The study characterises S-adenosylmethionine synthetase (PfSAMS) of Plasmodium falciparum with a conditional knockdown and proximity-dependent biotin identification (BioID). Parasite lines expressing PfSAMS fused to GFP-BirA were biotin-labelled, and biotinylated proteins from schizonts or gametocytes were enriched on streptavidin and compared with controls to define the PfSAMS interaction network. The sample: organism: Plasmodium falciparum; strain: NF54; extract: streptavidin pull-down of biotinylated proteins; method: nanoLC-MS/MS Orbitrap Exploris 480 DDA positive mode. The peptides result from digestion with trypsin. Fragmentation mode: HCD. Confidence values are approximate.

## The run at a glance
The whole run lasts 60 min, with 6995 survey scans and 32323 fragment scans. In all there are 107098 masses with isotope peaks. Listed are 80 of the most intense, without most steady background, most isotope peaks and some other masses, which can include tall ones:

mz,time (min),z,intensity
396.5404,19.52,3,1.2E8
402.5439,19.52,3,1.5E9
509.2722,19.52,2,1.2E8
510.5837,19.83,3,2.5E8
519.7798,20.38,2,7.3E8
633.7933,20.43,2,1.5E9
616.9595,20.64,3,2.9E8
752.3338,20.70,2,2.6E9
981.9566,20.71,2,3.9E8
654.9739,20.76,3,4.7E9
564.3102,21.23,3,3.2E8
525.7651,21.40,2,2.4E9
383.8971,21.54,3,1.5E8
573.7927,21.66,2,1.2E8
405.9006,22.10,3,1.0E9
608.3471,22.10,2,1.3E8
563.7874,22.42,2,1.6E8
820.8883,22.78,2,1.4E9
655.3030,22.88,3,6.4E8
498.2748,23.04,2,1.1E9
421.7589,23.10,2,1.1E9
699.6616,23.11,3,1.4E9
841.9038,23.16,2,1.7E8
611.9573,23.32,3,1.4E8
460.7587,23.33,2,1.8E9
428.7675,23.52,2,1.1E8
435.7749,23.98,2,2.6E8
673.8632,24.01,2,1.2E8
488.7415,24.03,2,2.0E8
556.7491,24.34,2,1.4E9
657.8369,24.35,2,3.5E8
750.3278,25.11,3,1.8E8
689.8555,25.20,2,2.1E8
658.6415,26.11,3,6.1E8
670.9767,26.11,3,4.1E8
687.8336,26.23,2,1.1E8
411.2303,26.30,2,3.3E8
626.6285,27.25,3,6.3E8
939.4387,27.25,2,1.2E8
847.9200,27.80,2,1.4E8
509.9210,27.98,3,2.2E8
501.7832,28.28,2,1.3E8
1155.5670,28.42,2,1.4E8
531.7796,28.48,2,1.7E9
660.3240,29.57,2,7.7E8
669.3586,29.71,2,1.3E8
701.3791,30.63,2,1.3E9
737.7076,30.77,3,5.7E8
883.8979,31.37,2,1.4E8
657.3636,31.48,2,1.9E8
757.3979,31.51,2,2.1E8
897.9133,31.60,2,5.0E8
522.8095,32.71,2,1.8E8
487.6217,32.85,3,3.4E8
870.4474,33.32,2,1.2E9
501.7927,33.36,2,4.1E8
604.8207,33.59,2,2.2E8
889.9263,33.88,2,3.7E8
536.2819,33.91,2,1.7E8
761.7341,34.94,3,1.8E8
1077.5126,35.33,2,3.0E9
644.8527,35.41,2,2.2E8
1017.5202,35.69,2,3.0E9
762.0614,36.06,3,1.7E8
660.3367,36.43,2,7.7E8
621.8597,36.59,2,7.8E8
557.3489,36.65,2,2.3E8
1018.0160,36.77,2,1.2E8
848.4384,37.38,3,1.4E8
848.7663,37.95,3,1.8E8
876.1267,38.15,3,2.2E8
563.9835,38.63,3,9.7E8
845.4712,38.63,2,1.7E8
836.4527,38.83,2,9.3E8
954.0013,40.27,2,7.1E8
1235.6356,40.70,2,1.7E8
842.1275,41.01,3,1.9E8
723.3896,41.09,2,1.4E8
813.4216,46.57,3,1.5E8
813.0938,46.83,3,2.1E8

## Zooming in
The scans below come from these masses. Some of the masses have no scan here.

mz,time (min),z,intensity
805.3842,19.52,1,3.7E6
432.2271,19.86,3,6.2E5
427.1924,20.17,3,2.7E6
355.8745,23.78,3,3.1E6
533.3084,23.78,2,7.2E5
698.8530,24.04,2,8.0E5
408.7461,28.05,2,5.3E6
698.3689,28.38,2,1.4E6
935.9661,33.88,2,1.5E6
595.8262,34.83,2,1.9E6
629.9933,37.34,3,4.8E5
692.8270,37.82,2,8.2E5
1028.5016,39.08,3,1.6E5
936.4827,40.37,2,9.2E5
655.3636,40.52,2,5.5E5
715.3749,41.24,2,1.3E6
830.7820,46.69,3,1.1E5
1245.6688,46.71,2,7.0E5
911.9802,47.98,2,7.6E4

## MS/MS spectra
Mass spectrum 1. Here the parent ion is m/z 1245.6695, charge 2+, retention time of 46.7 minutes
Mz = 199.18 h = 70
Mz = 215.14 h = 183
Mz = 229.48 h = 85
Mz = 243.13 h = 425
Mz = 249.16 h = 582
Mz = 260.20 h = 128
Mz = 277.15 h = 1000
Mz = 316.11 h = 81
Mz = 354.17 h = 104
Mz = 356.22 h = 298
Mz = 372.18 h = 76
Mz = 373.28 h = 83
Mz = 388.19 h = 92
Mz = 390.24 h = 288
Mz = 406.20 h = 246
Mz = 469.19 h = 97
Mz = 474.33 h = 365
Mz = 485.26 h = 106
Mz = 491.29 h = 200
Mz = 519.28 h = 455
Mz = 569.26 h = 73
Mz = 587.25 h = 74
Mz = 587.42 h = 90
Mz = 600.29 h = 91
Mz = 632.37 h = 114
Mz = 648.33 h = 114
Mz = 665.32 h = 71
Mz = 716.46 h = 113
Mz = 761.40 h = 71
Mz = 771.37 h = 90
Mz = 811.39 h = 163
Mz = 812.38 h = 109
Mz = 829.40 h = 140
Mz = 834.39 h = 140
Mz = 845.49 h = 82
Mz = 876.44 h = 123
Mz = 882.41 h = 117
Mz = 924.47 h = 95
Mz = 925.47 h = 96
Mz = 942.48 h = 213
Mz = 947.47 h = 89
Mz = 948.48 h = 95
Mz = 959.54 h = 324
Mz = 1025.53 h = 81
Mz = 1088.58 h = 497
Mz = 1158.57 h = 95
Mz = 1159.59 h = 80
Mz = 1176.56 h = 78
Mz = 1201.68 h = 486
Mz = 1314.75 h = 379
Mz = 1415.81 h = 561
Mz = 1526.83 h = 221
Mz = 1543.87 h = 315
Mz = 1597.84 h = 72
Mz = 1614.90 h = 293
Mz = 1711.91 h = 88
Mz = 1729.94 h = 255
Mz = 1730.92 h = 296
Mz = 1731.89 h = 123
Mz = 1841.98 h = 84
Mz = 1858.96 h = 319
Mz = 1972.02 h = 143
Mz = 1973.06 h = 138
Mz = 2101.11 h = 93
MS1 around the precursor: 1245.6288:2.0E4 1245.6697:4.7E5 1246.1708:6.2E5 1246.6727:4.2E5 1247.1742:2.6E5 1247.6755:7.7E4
Top hit: YLIELEDAQTLLENEEITLIK
Conf.: confident, 99%
Ion assignments:
277.15 → b2
249.16 → a2
1415.81 → y12
1088.58 → y9
1201.68 → y10
519.28 → b4
243.13 → internal IE
1314.75 → y11
474.33 → y4
959.54 → y8
1858.96 → y16
1543.87 → y13
356.22 → internal LIE
1614.90 → y14
390.24 → b3
1729.94 → y15
1526.83 → y13-NH3
491.29 → a4
215.14 → internal TL
1972.02 → y17
260.20 → y2
876.44 → b7
632.37 → b5
716.46 → y6
485.26 → internal IELE
354.17 → internal ELE-H2O
948.48 → b8 isotope
1158.57 → b10-H2O
2101.11 → y18
587.42 → y5
947.47 → b8
1711.91 → y15-H2O
373.28 → y3
845.49 → y7
316.11 → internal EDA
1176.56 → b10
372.18 → internal ELE
761.40 → b6

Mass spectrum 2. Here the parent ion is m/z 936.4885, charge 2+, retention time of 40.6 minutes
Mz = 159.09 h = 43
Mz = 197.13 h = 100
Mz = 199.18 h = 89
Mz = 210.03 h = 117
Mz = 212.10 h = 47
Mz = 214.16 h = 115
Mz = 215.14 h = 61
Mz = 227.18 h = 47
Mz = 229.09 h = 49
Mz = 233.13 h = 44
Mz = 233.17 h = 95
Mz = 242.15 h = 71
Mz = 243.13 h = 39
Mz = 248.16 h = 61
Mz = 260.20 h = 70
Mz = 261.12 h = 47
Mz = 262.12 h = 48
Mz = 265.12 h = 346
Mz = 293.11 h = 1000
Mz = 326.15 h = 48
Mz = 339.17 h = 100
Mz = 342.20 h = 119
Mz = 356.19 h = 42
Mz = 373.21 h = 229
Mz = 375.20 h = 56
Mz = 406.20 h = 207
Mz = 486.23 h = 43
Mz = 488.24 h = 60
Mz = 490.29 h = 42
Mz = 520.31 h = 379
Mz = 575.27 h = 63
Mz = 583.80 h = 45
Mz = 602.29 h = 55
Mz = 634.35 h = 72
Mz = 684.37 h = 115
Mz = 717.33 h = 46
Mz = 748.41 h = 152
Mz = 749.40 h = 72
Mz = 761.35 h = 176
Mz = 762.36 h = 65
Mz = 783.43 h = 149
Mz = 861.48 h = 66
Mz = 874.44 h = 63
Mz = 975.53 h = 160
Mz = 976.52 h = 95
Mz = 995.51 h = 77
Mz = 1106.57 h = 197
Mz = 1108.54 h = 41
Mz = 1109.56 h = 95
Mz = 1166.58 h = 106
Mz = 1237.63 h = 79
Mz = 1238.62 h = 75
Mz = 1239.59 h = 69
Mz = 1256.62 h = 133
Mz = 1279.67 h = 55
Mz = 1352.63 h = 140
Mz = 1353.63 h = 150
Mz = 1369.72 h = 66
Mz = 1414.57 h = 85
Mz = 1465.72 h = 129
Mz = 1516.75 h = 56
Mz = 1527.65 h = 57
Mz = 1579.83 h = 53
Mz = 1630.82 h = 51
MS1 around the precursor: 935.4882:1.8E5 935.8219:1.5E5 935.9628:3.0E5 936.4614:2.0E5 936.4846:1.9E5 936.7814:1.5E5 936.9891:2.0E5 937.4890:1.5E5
Top hit: QINFIFDNNYLEITK
Conf.: fairly confident, 90%
Ion assignments:
1256.62 → y10
214.16 → a2
339.17 → b3-NH3
976.52 → y8-H2O
1109.56 → y9
1238.62 → y10-H2O
749.40 → y6-NH3
242.15 → b2
1239.59 → y10-NH3
1369.72 → y11
248.16 → y2
1516.75 → y12
1630.82 → y13
486.23 → b4-NH3
490.29 → y4
356.19 → b3
Probable second peptide in the scan: YEILDMMNINNPYIK, charge 2, m/z 935.96; its peaks: y2 260.20, b2 293.11, b3 406.20, y4 520.31, y6 748.41, y8 975.53, y9 1106.57, y12 1465.72

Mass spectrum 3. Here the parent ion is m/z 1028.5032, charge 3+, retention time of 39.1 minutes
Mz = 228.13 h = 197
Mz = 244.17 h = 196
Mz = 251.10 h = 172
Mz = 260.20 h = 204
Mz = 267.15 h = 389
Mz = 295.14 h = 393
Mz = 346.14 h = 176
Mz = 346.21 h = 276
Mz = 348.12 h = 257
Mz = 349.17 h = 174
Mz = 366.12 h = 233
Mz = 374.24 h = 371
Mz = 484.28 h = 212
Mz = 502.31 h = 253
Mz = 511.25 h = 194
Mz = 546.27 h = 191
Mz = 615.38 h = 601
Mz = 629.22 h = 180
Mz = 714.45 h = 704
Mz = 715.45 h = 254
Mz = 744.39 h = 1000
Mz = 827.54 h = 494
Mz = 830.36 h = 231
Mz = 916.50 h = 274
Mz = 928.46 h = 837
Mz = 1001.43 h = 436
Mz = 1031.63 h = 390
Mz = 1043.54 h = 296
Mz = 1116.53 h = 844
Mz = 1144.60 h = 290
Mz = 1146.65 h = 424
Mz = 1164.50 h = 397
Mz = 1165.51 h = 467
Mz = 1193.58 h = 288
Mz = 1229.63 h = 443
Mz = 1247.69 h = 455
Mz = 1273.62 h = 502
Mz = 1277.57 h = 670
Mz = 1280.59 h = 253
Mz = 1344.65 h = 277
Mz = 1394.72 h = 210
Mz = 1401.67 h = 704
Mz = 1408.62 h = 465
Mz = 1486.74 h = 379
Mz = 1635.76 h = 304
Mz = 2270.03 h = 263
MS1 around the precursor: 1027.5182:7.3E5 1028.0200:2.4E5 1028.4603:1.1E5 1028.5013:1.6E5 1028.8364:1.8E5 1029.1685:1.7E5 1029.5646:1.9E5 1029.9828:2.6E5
Top hit: DSYLEQHQYLMANNETDGFIVLQNLK
Conf.: confident, 99%
Ion assignments:
714.45 → y6
1277.57 → b10
615.38 → y5
827.54 → y7
1165.51 → b9 isotope
1408.62 → b11
1229.63 → y21-H2O 2+
1001.43 → b8
1146.65 → y10
1164.50 → b9
1031.63 → y9
374.24 → y3
348.12 → b3-H2O
502.31 → y4
260.20 → y2

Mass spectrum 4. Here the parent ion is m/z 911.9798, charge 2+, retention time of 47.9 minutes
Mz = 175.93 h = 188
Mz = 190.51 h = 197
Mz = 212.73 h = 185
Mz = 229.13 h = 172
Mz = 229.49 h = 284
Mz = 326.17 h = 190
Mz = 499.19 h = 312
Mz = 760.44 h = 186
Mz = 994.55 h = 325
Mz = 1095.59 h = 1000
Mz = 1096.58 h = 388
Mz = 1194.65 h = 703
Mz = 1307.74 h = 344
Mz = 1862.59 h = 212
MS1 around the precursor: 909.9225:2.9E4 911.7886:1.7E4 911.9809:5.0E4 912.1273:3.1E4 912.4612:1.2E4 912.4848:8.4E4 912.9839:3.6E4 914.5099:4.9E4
Top hit: QSNWLVTFSFPDLLR
Conf.: fairly confident, 90%
Ion assignments:
1095.59 → y9
1194.65 → y10
1307.74 → y11
994.55 → y8
499.19 → b4-NH3
326.17 → internal PDL
760.44 → y6

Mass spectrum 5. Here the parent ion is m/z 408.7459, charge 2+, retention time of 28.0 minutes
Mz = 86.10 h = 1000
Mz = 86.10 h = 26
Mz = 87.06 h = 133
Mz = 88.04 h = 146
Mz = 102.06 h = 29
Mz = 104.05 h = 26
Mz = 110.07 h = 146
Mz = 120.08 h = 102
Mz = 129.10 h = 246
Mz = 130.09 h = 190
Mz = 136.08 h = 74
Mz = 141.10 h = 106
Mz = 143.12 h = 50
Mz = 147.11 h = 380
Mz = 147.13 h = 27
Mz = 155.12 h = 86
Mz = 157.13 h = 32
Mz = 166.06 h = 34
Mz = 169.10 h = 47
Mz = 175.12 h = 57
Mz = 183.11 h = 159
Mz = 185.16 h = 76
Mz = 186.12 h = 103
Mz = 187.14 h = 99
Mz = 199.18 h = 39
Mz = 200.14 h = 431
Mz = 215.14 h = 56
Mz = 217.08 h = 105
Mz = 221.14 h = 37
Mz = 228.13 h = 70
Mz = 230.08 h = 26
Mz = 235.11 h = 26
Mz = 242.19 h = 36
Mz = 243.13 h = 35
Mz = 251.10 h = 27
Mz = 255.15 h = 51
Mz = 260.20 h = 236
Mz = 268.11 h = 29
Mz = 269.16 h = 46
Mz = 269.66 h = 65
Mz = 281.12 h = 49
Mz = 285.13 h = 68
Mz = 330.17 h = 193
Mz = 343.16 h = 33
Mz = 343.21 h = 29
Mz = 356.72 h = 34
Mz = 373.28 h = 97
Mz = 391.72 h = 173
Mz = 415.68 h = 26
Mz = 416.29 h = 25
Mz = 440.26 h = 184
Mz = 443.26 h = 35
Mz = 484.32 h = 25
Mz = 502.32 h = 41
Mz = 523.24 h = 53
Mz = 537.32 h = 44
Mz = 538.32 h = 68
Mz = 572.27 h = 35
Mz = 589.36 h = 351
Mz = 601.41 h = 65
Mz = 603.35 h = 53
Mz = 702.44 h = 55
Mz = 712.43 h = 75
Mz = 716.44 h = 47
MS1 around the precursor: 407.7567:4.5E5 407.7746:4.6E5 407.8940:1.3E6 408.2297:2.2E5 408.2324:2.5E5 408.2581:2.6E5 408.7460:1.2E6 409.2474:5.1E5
Top hit: NLSELLK
Conf.: tentative, 45%
Not ruled out: NISEILK, tentative, 45%
Ion assignments, taking the likeliest candidate:
86.10 → immonium L/I
200.14 → a2
147.11 → y1
589.36 → y5
129.10 → y1-H2O
260.20 → y2
330.17 → internal LSE
130.09 → y1-NH3
87.06 → a1
217.08 → internal SE
373.28 → y3
228.13 → b2
215.14 → internal EL-CO
702.44 → y6
502.32 → y4
242.19 → y2-H2O
243.13 → internal EL
102.06 → immonium E
343.21 → y6-NH3 2+
484.32 → y4-H2O

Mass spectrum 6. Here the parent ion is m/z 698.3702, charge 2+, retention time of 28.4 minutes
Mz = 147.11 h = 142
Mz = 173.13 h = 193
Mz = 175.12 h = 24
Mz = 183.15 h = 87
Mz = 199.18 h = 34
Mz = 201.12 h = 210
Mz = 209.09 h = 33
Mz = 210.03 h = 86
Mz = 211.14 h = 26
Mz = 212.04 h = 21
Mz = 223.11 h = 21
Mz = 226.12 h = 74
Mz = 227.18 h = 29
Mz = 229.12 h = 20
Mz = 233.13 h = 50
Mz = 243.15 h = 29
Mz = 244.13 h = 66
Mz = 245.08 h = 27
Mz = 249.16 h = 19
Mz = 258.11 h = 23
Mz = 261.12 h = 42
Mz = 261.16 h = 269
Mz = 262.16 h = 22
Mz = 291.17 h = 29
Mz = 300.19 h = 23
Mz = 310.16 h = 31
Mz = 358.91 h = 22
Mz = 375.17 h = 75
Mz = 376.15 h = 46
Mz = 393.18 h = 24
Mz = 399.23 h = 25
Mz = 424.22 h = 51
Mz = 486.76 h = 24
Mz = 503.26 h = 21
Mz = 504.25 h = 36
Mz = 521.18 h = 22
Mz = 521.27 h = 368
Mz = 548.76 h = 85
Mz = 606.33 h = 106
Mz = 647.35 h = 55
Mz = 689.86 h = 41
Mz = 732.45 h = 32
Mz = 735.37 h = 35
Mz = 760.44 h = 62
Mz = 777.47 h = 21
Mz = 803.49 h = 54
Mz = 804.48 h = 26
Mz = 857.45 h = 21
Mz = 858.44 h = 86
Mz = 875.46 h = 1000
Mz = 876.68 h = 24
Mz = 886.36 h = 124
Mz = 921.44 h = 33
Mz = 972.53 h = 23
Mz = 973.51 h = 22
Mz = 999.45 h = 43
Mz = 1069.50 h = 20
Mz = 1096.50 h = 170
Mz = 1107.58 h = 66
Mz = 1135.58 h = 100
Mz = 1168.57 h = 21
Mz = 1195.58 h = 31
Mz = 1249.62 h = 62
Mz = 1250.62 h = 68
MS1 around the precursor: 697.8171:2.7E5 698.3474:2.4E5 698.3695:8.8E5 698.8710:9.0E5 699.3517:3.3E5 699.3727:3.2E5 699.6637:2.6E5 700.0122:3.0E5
Top hit: RLETFLDPYNK
Conf.: confident, 99%
Ion assignments:
875.46 → b7
521.27 → y4
261.16 → y2
147.11 → y1
1135.58 → b9
858.44 → b7-NH3
375.17 → internal PYN
1250.62 → b10 isotope
244.13 → y2-NH3
1107.58 → a9
1249.62 → b10
760.44 → b6
647.35 → b5
424.22 → y3
233.13 → internal PY-CO
376.15 → internal DPY
261.12 → internal PY
689.86 → precursor-NH3 2+
504.25 → y4-NH3
732.45 → a6
243.15 → y2-H2O
399.23 → b3
486.76 → b8 2+
972.53 → b8
857.45 → b7-H2O
503.26 → y4-H2O
229.12 → internal LD
Probable second peptide in the scan: SIVPISNDEYMK, charge 2, m/z 698.35; its peaks: b2 201.12, b3 300.19, y7 886.36, y8 999.45, y9 1096.50, y10 1195.58

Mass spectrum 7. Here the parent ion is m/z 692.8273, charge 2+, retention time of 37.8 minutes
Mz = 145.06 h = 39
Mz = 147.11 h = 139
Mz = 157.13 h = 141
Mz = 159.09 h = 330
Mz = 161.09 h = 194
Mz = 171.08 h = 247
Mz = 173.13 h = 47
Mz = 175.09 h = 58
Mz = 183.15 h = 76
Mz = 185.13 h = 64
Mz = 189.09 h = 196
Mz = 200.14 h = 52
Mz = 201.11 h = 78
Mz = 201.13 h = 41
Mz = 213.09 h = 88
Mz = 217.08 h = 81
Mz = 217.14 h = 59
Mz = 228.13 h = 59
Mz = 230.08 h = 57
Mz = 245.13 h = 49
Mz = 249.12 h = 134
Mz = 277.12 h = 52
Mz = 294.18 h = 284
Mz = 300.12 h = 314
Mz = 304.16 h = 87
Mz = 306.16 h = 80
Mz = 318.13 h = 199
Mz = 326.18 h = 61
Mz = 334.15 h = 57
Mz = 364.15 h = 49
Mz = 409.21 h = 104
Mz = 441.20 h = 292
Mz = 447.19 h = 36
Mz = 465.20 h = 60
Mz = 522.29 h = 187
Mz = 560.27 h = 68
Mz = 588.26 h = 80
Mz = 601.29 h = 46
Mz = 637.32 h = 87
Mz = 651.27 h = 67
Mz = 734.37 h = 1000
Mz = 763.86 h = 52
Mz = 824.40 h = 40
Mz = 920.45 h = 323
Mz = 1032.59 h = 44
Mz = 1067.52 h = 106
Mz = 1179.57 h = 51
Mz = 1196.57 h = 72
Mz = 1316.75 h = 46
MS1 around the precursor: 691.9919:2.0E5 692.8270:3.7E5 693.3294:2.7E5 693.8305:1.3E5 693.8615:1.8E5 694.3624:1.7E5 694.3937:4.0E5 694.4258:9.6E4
Top hit: TSEFWPDLDFK
Conf.: confident, 99%
Ion assignments:
734.37 → y6
159.09 → immonium W
920.45 → y7
300.12 → b3-H2O
441.20 → internal PDLD
294.18 → y2
171.08 → b2-H2O
318.13 → b3
189.09 → b2
161.09 → a2
522.29 → y4
147.11 → y1
249.12 → internal EF-CO
1067.52 → y8
409.21 → y3
213.09 → internal PD
637.32 → y5
217.08 → internal SE
306.16 → internal FW-CO
588.26 → internal PDLDF
1196.57 → y9
651.27 → b5
465.20 → b4
334.15 → internal FW
277.12 → internal EF
364.15 → internal SEF
447.19 → b4-H2O

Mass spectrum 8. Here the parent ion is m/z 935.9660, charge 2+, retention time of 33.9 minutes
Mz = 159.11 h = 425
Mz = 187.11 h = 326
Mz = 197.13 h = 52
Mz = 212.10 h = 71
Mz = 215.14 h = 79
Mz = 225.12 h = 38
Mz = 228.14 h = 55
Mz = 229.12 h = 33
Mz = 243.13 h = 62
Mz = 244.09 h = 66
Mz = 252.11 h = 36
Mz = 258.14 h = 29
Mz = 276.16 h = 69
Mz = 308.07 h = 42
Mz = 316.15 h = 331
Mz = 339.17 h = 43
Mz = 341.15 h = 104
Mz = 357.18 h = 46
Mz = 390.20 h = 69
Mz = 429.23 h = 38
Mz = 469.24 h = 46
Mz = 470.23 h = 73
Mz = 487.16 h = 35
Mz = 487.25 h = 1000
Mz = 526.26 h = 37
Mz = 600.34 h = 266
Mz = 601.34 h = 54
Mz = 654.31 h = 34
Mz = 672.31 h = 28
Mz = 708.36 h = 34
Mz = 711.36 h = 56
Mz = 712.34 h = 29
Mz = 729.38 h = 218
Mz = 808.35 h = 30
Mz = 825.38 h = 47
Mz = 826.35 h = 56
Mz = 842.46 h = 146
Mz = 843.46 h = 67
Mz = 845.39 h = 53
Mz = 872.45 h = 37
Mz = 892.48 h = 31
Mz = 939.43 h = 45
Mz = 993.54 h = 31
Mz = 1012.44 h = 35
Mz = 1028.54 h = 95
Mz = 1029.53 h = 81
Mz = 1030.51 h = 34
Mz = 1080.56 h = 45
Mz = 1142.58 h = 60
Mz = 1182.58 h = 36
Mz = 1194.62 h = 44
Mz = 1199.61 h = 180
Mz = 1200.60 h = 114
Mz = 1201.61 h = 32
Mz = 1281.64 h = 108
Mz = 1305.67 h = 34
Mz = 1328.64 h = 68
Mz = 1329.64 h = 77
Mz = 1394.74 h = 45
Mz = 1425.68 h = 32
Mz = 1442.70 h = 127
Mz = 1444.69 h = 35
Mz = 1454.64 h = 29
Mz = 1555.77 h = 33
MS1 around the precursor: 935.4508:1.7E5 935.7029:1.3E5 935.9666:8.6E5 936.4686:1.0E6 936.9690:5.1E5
Top hit: SVELNEGNWIELPNEK
Conf.: confident, 99%
Ion assignments:
487.25 → y4
159.11 → a2
316.15 → b3
187.11 → b2
600.34 → y5
729.38 → y6
1199.61 → y10
842.46 → y7
1442.70 → y12
341.15 → internal PNE
1028.54 → y8
215.14 → internal EL-CO
1329.64 → y11 isotope
470.23 → y4-NH3
212.10 → internal PN
390.20 → y3
276.16 → y2
1328.64 → y11
244.09 → internal NE
243.13 → internal EL
1142.58 → y9
826.35 → b8-NH3
711.36 → y6-H2O
228.14 → internal LN
825.38 → b8-H2O
469.24 → y4-H2O
357.18 → internal ELN
339.17 → internal ELN-H2O
429.23 → b4
225.12 → internal EL-H2O
526.26 → b5-NH3
1182.58 → y10-NH3
1012.44 → b9-NH3
654.31 → b6-H2O
1555.77 → y13
229.12 → internal VE
1425.68 → y12-NH3
258.14 → y2-H2O
712.34 → y6-NH3

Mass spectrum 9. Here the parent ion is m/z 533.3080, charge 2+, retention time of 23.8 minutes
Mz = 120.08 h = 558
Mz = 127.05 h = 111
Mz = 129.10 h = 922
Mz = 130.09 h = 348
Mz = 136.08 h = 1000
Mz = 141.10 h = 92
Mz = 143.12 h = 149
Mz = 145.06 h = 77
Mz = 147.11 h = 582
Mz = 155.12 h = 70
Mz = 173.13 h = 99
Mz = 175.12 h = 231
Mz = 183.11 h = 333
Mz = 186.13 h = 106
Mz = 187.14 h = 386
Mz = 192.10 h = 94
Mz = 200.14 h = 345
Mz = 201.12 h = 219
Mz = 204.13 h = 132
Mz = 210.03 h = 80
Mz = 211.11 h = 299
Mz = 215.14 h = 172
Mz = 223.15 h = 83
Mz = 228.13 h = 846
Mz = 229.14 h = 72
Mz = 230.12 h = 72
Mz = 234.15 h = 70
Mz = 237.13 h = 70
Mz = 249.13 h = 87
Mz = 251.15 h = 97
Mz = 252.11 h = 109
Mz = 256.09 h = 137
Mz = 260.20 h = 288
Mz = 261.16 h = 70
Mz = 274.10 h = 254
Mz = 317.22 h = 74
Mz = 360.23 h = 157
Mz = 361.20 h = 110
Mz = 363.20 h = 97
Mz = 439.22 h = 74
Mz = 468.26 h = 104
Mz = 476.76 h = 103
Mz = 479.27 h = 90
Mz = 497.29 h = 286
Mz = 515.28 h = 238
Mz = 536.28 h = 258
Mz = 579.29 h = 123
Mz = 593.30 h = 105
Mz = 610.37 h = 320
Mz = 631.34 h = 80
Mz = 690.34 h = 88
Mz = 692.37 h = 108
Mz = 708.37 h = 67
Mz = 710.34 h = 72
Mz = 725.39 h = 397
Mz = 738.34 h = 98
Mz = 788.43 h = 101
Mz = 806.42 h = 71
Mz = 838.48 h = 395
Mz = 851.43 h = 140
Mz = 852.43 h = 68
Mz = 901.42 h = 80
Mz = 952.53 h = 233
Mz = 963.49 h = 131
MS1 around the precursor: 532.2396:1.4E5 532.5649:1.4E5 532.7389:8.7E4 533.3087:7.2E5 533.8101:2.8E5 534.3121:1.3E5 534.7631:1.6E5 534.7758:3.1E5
Top hit: LNLDIHNVK
Conf.: confident, 99%
Ion assignments:
129.10 → y1-H2O
228.13 → b2
147.11 → y1
725.39 → y6
838.48 → y7
130.09 → y1-NH3
200.14 → a2
610.37 → y5
211.11 → b2-NH3
497.29 → y4
952.53 → y8
360.23 → y3
468.26 → y8-NH3 2+
476.76 → y8 2+
363.20 → y6 2+
439.22 → b4-NH3
708.37 → y6-NH3

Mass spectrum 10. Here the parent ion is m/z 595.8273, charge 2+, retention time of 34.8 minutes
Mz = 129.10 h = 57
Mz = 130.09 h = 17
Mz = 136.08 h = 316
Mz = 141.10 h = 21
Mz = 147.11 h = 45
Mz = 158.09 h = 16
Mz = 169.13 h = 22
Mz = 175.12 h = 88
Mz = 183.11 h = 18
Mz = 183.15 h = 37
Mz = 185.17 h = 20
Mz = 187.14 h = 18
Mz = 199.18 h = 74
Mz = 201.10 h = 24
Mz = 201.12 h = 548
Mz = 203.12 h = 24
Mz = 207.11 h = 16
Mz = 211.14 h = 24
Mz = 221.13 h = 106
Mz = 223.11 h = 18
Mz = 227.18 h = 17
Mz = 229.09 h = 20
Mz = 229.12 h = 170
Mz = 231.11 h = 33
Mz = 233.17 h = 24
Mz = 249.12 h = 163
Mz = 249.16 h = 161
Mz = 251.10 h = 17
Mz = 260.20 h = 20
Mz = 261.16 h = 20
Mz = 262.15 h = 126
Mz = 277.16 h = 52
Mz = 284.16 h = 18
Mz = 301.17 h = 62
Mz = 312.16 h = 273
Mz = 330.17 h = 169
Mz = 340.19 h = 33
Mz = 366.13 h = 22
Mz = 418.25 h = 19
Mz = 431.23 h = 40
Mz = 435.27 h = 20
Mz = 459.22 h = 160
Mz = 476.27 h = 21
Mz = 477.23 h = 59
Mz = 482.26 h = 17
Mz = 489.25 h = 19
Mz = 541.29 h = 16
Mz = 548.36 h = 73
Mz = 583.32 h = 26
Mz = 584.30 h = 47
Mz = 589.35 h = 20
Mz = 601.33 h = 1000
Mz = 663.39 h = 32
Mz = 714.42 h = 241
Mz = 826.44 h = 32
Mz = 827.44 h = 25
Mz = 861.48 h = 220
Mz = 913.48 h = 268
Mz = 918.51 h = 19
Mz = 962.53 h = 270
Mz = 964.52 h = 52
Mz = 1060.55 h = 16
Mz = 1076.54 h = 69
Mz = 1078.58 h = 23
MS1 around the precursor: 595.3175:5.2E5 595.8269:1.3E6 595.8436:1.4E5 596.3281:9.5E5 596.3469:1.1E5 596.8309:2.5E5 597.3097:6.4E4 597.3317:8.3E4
Top hit: DITFIPIESR
Conf.: confident, 99%
Ion assignments:
601.33 → y5
201.12 → a2
312.16 → b3-H2O
962.53 → y8
714.42 → y6
861.48 → y7
229.12 → b2
330.17 → b3
249.12 → internal TF
459.22 → b4-H2O
262.15 → y2
221.13 → internal TF-CO
175.12 → y1
301.17 → y5 2+
477.23 → b4
584.30 → y5-NH3
183.15 → internal IP-CO
231.11 → internal TF-H2O
340.19 → internal PIE
583.32 → y5-H2O
233.17 → internal FI-CO
211.14 → internal IP
261.16 → internal FI
158.09 → y1-NH3

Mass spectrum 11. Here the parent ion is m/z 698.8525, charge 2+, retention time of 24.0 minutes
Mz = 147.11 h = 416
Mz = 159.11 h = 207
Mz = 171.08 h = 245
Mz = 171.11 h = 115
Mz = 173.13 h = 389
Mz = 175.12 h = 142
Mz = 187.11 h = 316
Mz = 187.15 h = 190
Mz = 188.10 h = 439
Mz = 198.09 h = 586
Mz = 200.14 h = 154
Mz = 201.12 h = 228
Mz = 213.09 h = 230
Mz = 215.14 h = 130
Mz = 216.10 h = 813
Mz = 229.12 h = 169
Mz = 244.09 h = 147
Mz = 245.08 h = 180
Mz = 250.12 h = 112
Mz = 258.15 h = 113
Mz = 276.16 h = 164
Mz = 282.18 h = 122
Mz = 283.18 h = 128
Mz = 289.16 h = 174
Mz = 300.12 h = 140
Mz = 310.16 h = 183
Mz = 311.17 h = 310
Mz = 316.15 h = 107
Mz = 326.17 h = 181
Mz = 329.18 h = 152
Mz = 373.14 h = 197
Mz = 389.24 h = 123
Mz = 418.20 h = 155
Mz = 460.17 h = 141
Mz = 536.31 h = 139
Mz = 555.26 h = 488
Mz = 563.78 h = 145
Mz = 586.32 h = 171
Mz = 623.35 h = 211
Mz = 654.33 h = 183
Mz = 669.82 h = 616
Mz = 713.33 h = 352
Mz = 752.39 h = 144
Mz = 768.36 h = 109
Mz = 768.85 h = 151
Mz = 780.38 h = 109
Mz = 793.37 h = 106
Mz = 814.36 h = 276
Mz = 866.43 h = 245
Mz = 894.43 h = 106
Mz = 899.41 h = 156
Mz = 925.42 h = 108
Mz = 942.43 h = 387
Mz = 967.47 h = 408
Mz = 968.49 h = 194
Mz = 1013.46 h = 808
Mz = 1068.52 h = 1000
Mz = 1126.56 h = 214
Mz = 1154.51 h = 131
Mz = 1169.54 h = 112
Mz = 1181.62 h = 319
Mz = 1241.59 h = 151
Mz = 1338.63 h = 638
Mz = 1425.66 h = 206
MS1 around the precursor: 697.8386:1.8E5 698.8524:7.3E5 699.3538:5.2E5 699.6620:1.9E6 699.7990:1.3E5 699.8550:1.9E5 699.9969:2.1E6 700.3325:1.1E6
Top hit: NTITTNESFIEK
Conf.: confident, 99%
Ion assignments:
1068.52 → y9
216.10 → b2
198.09 → b2-H2O
188.10 → a2
147.11 → y1
967.47 → y8
1181.62 → y10
311.17 → b3-H2O
866.43 → y7
623.35 → y5
276.16 → y2
329.18 → b3
752.39 → y6
536.31 → y4
389.24 → y3
258.15 → y2-H2O
Probable second peptide in the scan: VSIDEQSPDIAQC[Carbamidomethyl]VHENR, charge 3, m/z 699.66; its peaks: y1 175.12, b2 187.11, y2 289.16, y3 418.20, y4 555.26, y6 814.36, y7 942.43, y8 1013.46, y11 1338.63, y12 1425.66

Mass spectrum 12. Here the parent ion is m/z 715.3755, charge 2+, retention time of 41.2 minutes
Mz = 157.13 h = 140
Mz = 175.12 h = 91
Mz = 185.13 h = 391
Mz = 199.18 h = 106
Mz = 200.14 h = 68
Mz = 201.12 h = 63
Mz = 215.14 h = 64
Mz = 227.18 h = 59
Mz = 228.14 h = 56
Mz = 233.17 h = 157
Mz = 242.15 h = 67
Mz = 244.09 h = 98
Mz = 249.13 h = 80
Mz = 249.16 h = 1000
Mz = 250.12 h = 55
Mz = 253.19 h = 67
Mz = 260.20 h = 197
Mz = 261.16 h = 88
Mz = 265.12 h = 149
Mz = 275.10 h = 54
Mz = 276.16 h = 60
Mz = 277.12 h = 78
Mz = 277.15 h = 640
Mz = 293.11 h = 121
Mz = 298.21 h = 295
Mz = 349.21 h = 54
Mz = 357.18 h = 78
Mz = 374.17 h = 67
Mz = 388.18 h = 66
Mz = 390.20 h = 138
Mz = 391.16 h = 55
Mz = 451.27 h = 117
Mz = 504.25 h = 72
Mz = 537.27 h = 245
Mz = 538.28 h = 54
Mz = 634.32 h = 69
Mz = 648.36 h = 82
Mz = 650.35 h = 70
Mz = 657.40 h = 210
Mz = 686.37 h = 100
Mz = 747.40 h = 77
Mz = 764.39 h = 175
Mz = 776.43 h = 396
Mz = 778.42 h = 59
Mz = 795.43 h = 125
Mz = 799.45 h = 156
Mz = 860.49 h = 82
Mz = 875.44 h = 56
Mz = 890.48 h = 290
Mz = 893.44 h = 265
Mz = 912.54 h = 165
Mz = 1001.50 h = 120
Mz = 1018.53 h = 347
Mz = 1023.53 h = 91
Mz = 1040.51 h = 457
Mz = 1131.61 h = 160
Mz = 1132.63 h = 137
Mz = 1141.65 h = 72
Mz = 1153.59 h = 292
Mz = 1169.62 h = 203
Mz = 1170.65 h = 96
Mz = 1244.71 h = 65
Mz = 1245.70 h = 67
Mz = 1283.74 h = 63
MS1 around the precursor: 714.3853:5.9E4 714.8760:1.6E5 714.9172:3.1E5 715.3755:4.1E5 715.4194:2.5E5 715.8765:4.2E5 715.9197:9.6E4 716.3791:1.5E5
Top hit: LYLFENIFNEK
Conf.: confident, 99%
Ion assignments:
249.16 → a2
277.15 → b2
1040.51 → y8
1153.59 → y9
893.44 → y7
537.27 → y4
764.39 → y6
390.20 → y3
1023.53 → b8-NH3
357.18 → internal ENI
504.25 → internal LFEN
650.35 → y5
276.16 → y2
875.44 → y7-H2O
391.16 → internal FEN

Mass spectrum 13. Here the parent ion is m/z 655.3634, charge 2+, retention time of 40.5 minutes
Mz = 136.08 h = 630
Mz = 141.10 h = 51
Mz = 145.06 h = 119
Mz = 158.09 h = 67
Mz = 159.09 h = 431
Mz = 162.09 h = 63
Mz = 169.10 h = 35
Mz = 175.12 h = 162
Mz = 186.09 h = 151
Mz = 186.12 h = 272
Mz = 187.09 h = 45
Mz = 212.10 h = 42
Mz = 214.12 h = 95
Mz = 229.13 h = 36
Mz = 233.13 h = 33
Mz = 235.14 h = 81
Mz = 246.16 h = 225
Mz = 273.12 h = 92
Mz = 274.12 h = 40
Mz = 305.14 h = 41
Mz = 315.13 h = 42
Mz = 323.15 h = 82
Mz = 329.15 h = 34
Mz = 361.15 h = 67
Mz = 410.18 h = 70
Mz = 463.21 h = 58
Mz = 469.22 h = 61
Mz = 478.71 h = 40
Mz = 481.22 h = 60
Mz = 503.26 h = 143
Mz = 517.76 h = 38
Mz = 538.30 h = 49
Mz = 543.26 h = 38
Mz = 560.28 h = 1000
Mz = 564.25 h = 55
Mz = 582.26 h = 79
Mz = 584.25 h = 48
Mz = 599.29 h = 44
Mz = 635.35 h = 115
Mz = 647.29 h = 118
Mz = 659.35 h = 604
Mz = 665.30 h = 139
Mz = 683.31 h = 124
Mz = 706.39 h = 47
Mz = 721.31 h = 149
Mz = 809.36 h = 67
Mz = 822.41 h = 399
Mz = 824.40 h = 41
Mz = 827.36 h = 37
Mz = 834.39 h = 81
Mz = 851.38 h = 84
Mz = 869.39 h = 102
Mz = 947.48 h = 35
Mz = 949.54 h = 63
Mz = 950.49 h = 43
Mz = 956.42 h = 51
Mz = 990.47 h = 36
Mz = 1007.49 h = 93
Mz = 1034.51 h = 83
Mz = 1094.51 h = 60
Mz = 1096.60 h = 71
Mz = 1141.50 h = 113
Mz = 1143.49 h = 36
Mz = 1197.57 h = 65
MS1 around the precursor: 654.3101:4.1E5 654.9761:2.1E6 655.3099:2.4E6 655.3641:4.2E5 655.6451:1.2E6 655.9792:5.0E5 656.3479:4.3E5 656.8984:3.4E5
Top hit: NVFANIDYLLK
Conf.: fairly confident, 90%
Ion assignments:
136.08 → immonium Y
659.35 → b6
186.12 → a2
214.12 → b2
1096.60 → y9
949.54 → y8
Probable second peptide in the scan: NAHSATTWSGQYVGGAEAR, charge 3, m/z 654.98; its peaks: y1 175.12, b2 186.09, y2 246.16, b3 323.15, b4 410.18, b5 481.22, y5 503.26, y6 560.28, b6 582.26, b7 683.31, y8 822.41, b8 869.39, b9 956.42, y10 1007.49, b11 1141.50

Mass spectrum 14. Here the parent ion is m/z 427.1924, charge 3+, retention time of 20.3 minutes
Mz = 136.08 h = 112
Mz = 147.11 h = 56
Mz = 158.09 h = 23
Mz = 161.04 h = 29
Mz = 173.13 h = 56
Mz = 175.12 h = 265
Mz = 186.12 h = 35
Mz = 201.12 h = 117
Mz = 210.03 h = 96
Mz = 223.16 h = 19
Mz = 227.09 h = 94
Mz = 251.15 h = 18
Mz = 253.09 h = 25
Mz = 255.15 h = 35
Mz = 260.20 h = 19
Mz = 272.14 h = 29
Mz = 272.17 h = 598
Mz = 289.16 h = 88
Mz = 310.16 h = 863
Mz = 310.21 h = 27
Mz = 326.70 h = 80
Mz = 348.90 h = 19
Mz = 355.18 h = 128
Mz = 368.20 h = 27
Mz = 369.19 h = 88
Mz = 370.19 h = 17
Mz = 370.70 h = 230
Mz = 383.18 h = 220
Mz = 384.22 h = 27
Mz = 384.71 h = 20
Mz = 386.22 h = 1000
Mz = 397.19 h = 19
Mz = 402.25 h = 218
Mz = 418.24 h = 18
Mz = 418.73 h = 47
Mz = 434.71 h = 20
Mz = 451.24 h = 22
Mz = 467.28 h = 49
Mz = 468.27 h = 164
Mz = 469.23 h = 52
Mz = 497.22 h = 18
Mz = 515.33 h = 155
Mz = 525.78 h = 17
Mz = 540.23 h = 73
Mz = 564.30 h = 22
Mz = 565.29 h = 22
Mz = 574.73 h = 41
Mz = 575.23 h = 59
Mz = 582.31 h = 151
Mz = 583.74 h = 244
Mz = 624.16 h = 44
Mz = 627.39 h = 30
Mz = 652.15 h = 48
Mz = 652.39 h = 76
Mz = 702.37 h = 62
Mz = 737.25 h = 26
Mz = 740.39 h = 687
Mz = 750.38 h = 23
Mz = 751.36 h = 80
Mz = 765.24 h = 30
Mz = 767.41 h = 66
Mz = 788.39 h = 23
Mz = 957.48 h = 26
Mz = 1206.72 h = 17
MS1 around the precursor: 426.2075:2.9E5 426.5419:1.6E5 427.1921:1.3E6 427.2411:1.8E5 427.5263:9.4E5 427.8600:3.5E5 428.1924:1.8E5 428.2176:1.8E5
Top hit: no confident match

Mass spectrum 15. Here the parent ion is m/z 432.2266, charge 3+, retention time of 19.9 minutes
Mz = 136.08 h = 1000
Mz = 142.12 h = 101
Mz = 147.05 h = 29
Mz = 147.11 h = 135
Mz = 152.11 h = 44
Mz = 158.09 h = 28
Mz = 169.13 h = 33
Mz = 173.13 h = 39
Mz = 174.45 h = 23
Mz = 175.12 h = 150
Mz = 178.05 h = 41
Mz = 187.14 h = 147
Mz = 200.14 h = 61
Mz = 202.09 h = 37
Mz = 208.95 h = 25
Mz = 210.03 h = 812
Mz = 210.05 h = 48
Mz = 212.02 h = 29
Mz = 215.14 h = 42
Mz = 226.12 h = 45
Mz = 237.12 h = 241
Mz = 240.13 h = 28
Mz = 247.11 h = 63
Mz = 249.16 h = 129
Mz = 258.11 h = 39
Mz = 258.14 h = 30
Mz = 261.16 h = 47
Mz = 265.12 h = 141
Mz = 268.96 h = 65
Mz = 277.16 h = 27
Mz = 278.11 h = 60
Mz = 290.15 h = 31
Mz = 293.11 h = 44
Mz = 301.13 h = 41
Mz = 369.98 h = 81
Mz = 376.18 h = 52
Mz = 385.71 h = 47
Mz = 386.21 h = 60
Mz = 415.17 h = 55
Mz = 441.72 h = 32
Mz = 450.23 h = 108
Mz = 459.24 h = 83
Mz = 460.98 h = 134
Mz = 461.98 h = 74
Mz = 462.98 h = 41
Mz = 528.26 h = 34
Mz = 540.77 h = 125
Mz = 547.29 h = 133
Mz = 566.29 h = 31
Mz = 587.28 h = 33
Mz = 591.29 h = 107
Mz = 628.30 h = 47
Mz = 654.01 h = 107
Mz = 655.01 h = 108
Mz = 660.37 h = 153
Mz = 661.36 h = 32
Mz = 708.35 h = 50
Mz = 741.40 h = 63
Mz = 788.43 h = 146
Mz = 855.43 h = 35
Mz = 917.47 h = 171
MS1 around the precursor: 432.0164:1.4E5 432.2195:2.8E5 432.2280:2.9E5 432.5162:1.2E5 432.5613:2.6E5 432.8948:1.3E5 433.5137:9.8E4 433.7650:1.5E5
Top hit: LTYEQIEKDR
Conf.: confident, 99%
Ion assignments:
136.08 → immonium Y
237.12 → internal TY-CO
917.47 → y7
660.37 → y5
175.12 → y1
187.14 → a2
788.43 → y6
265.12 → internal TY
547.29 → y4
540.77 → y8 2+
450.23 → y7-H2O 2+
591.29 → y9 2+
459.24 → y7 2+
247.11 → internal TY-H2O
386.21 → y6-NH3 2+
385.71 → y6-H2O 2+
293.11 → internal YE
215.14 → b2
258.11 → internal EQ
290.15 → y2
258.14 → internal EK
158.09 → y1-NH3
240.13 → internal EK-H2O

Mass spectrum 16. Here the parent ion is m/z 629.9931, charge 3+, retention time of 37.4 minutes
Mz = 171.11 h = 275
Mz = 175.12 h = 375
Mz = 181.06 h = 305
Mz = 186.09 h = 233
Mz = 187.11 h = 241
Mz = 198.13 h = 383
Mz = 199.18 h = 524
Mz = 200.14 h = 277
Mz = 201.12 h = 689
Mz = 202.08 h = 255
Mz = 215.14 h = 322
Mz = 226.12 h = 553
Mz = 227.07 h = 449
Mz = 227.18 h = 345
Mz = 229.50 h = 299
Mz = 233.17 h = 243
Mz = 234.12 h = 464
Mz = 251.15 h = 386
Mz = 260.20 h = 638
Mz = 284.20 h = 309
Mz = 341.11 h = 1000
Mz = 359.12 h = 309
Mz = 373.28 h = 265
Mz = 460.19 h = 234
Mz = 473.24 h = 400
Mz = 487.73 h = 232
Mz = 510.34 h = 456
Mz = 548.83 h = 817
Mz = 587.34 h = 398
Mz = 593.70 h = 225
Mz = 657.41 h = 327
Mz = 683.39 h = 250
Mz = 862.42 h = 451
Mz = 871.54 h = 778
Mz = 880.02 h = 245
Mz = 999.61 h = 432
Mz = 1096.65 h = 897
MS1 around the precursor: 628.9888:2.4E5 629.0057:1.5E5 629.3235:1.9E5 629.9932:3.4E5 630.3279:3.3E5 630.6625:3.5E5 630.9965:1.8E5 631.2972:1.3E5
Top hit: EDNFQGTPQTLFHLLK
Conf.: confident, 99%
Ion assignments:
341.11 → b3-H2O
1096.65 → y9
548.83 → y9 2+
871.54 → y7
260.20 → y2
226.12 → internal PQ
199.18 → internal LL-CO
510.34 → y4
862.42 → b15-H2O 2+
227.07 → b2-H2O
999.61 → y8
251.15 → internal HL
198.13 → internal PQ-CO
227.18 → internal LL
657.41 → y5
215.14 → internal TL
359.12 → b3
373.28 → y3
683.39 → y12-NH3 2+
186.09 → internal QG

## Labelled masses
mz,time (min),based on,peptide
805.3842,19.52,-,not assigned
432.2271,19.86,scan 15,LTYEQIEKDR
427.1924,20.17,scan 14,not assigned
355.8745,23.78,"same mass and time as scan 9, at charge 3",LNLDIHNVK
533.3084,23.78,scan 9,LNLDIHNVK
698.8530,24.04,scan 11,NTITTNESFIEK
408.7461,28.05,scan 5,NLSELLK (I or L uncertain)
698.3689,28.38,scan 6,RLETFLDPYNK
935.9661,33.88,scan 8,SVELNEGNWIELPNEK
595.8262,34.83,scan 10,DITFIPIESR
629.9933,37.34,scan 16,EDNFQGTPQTLFHLLK
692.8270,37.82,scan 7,TSEFWPDLDFK
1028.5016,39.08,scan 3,DSYLEQHQYLMANNETDGFIVLQNLK
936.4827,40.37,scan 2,QINFIFDNNYLEITK
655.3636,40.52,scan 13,NVFANIDYLLK
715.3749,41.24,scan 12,LYLFENIFNEK
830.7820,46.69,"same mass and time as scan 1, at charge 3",YLIELEDAQTLLENEEITLIK
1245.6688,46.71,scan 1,YLIELEDAQTLLENEEITLIK
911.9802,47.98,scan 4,QSNWLVTFSFPDLLR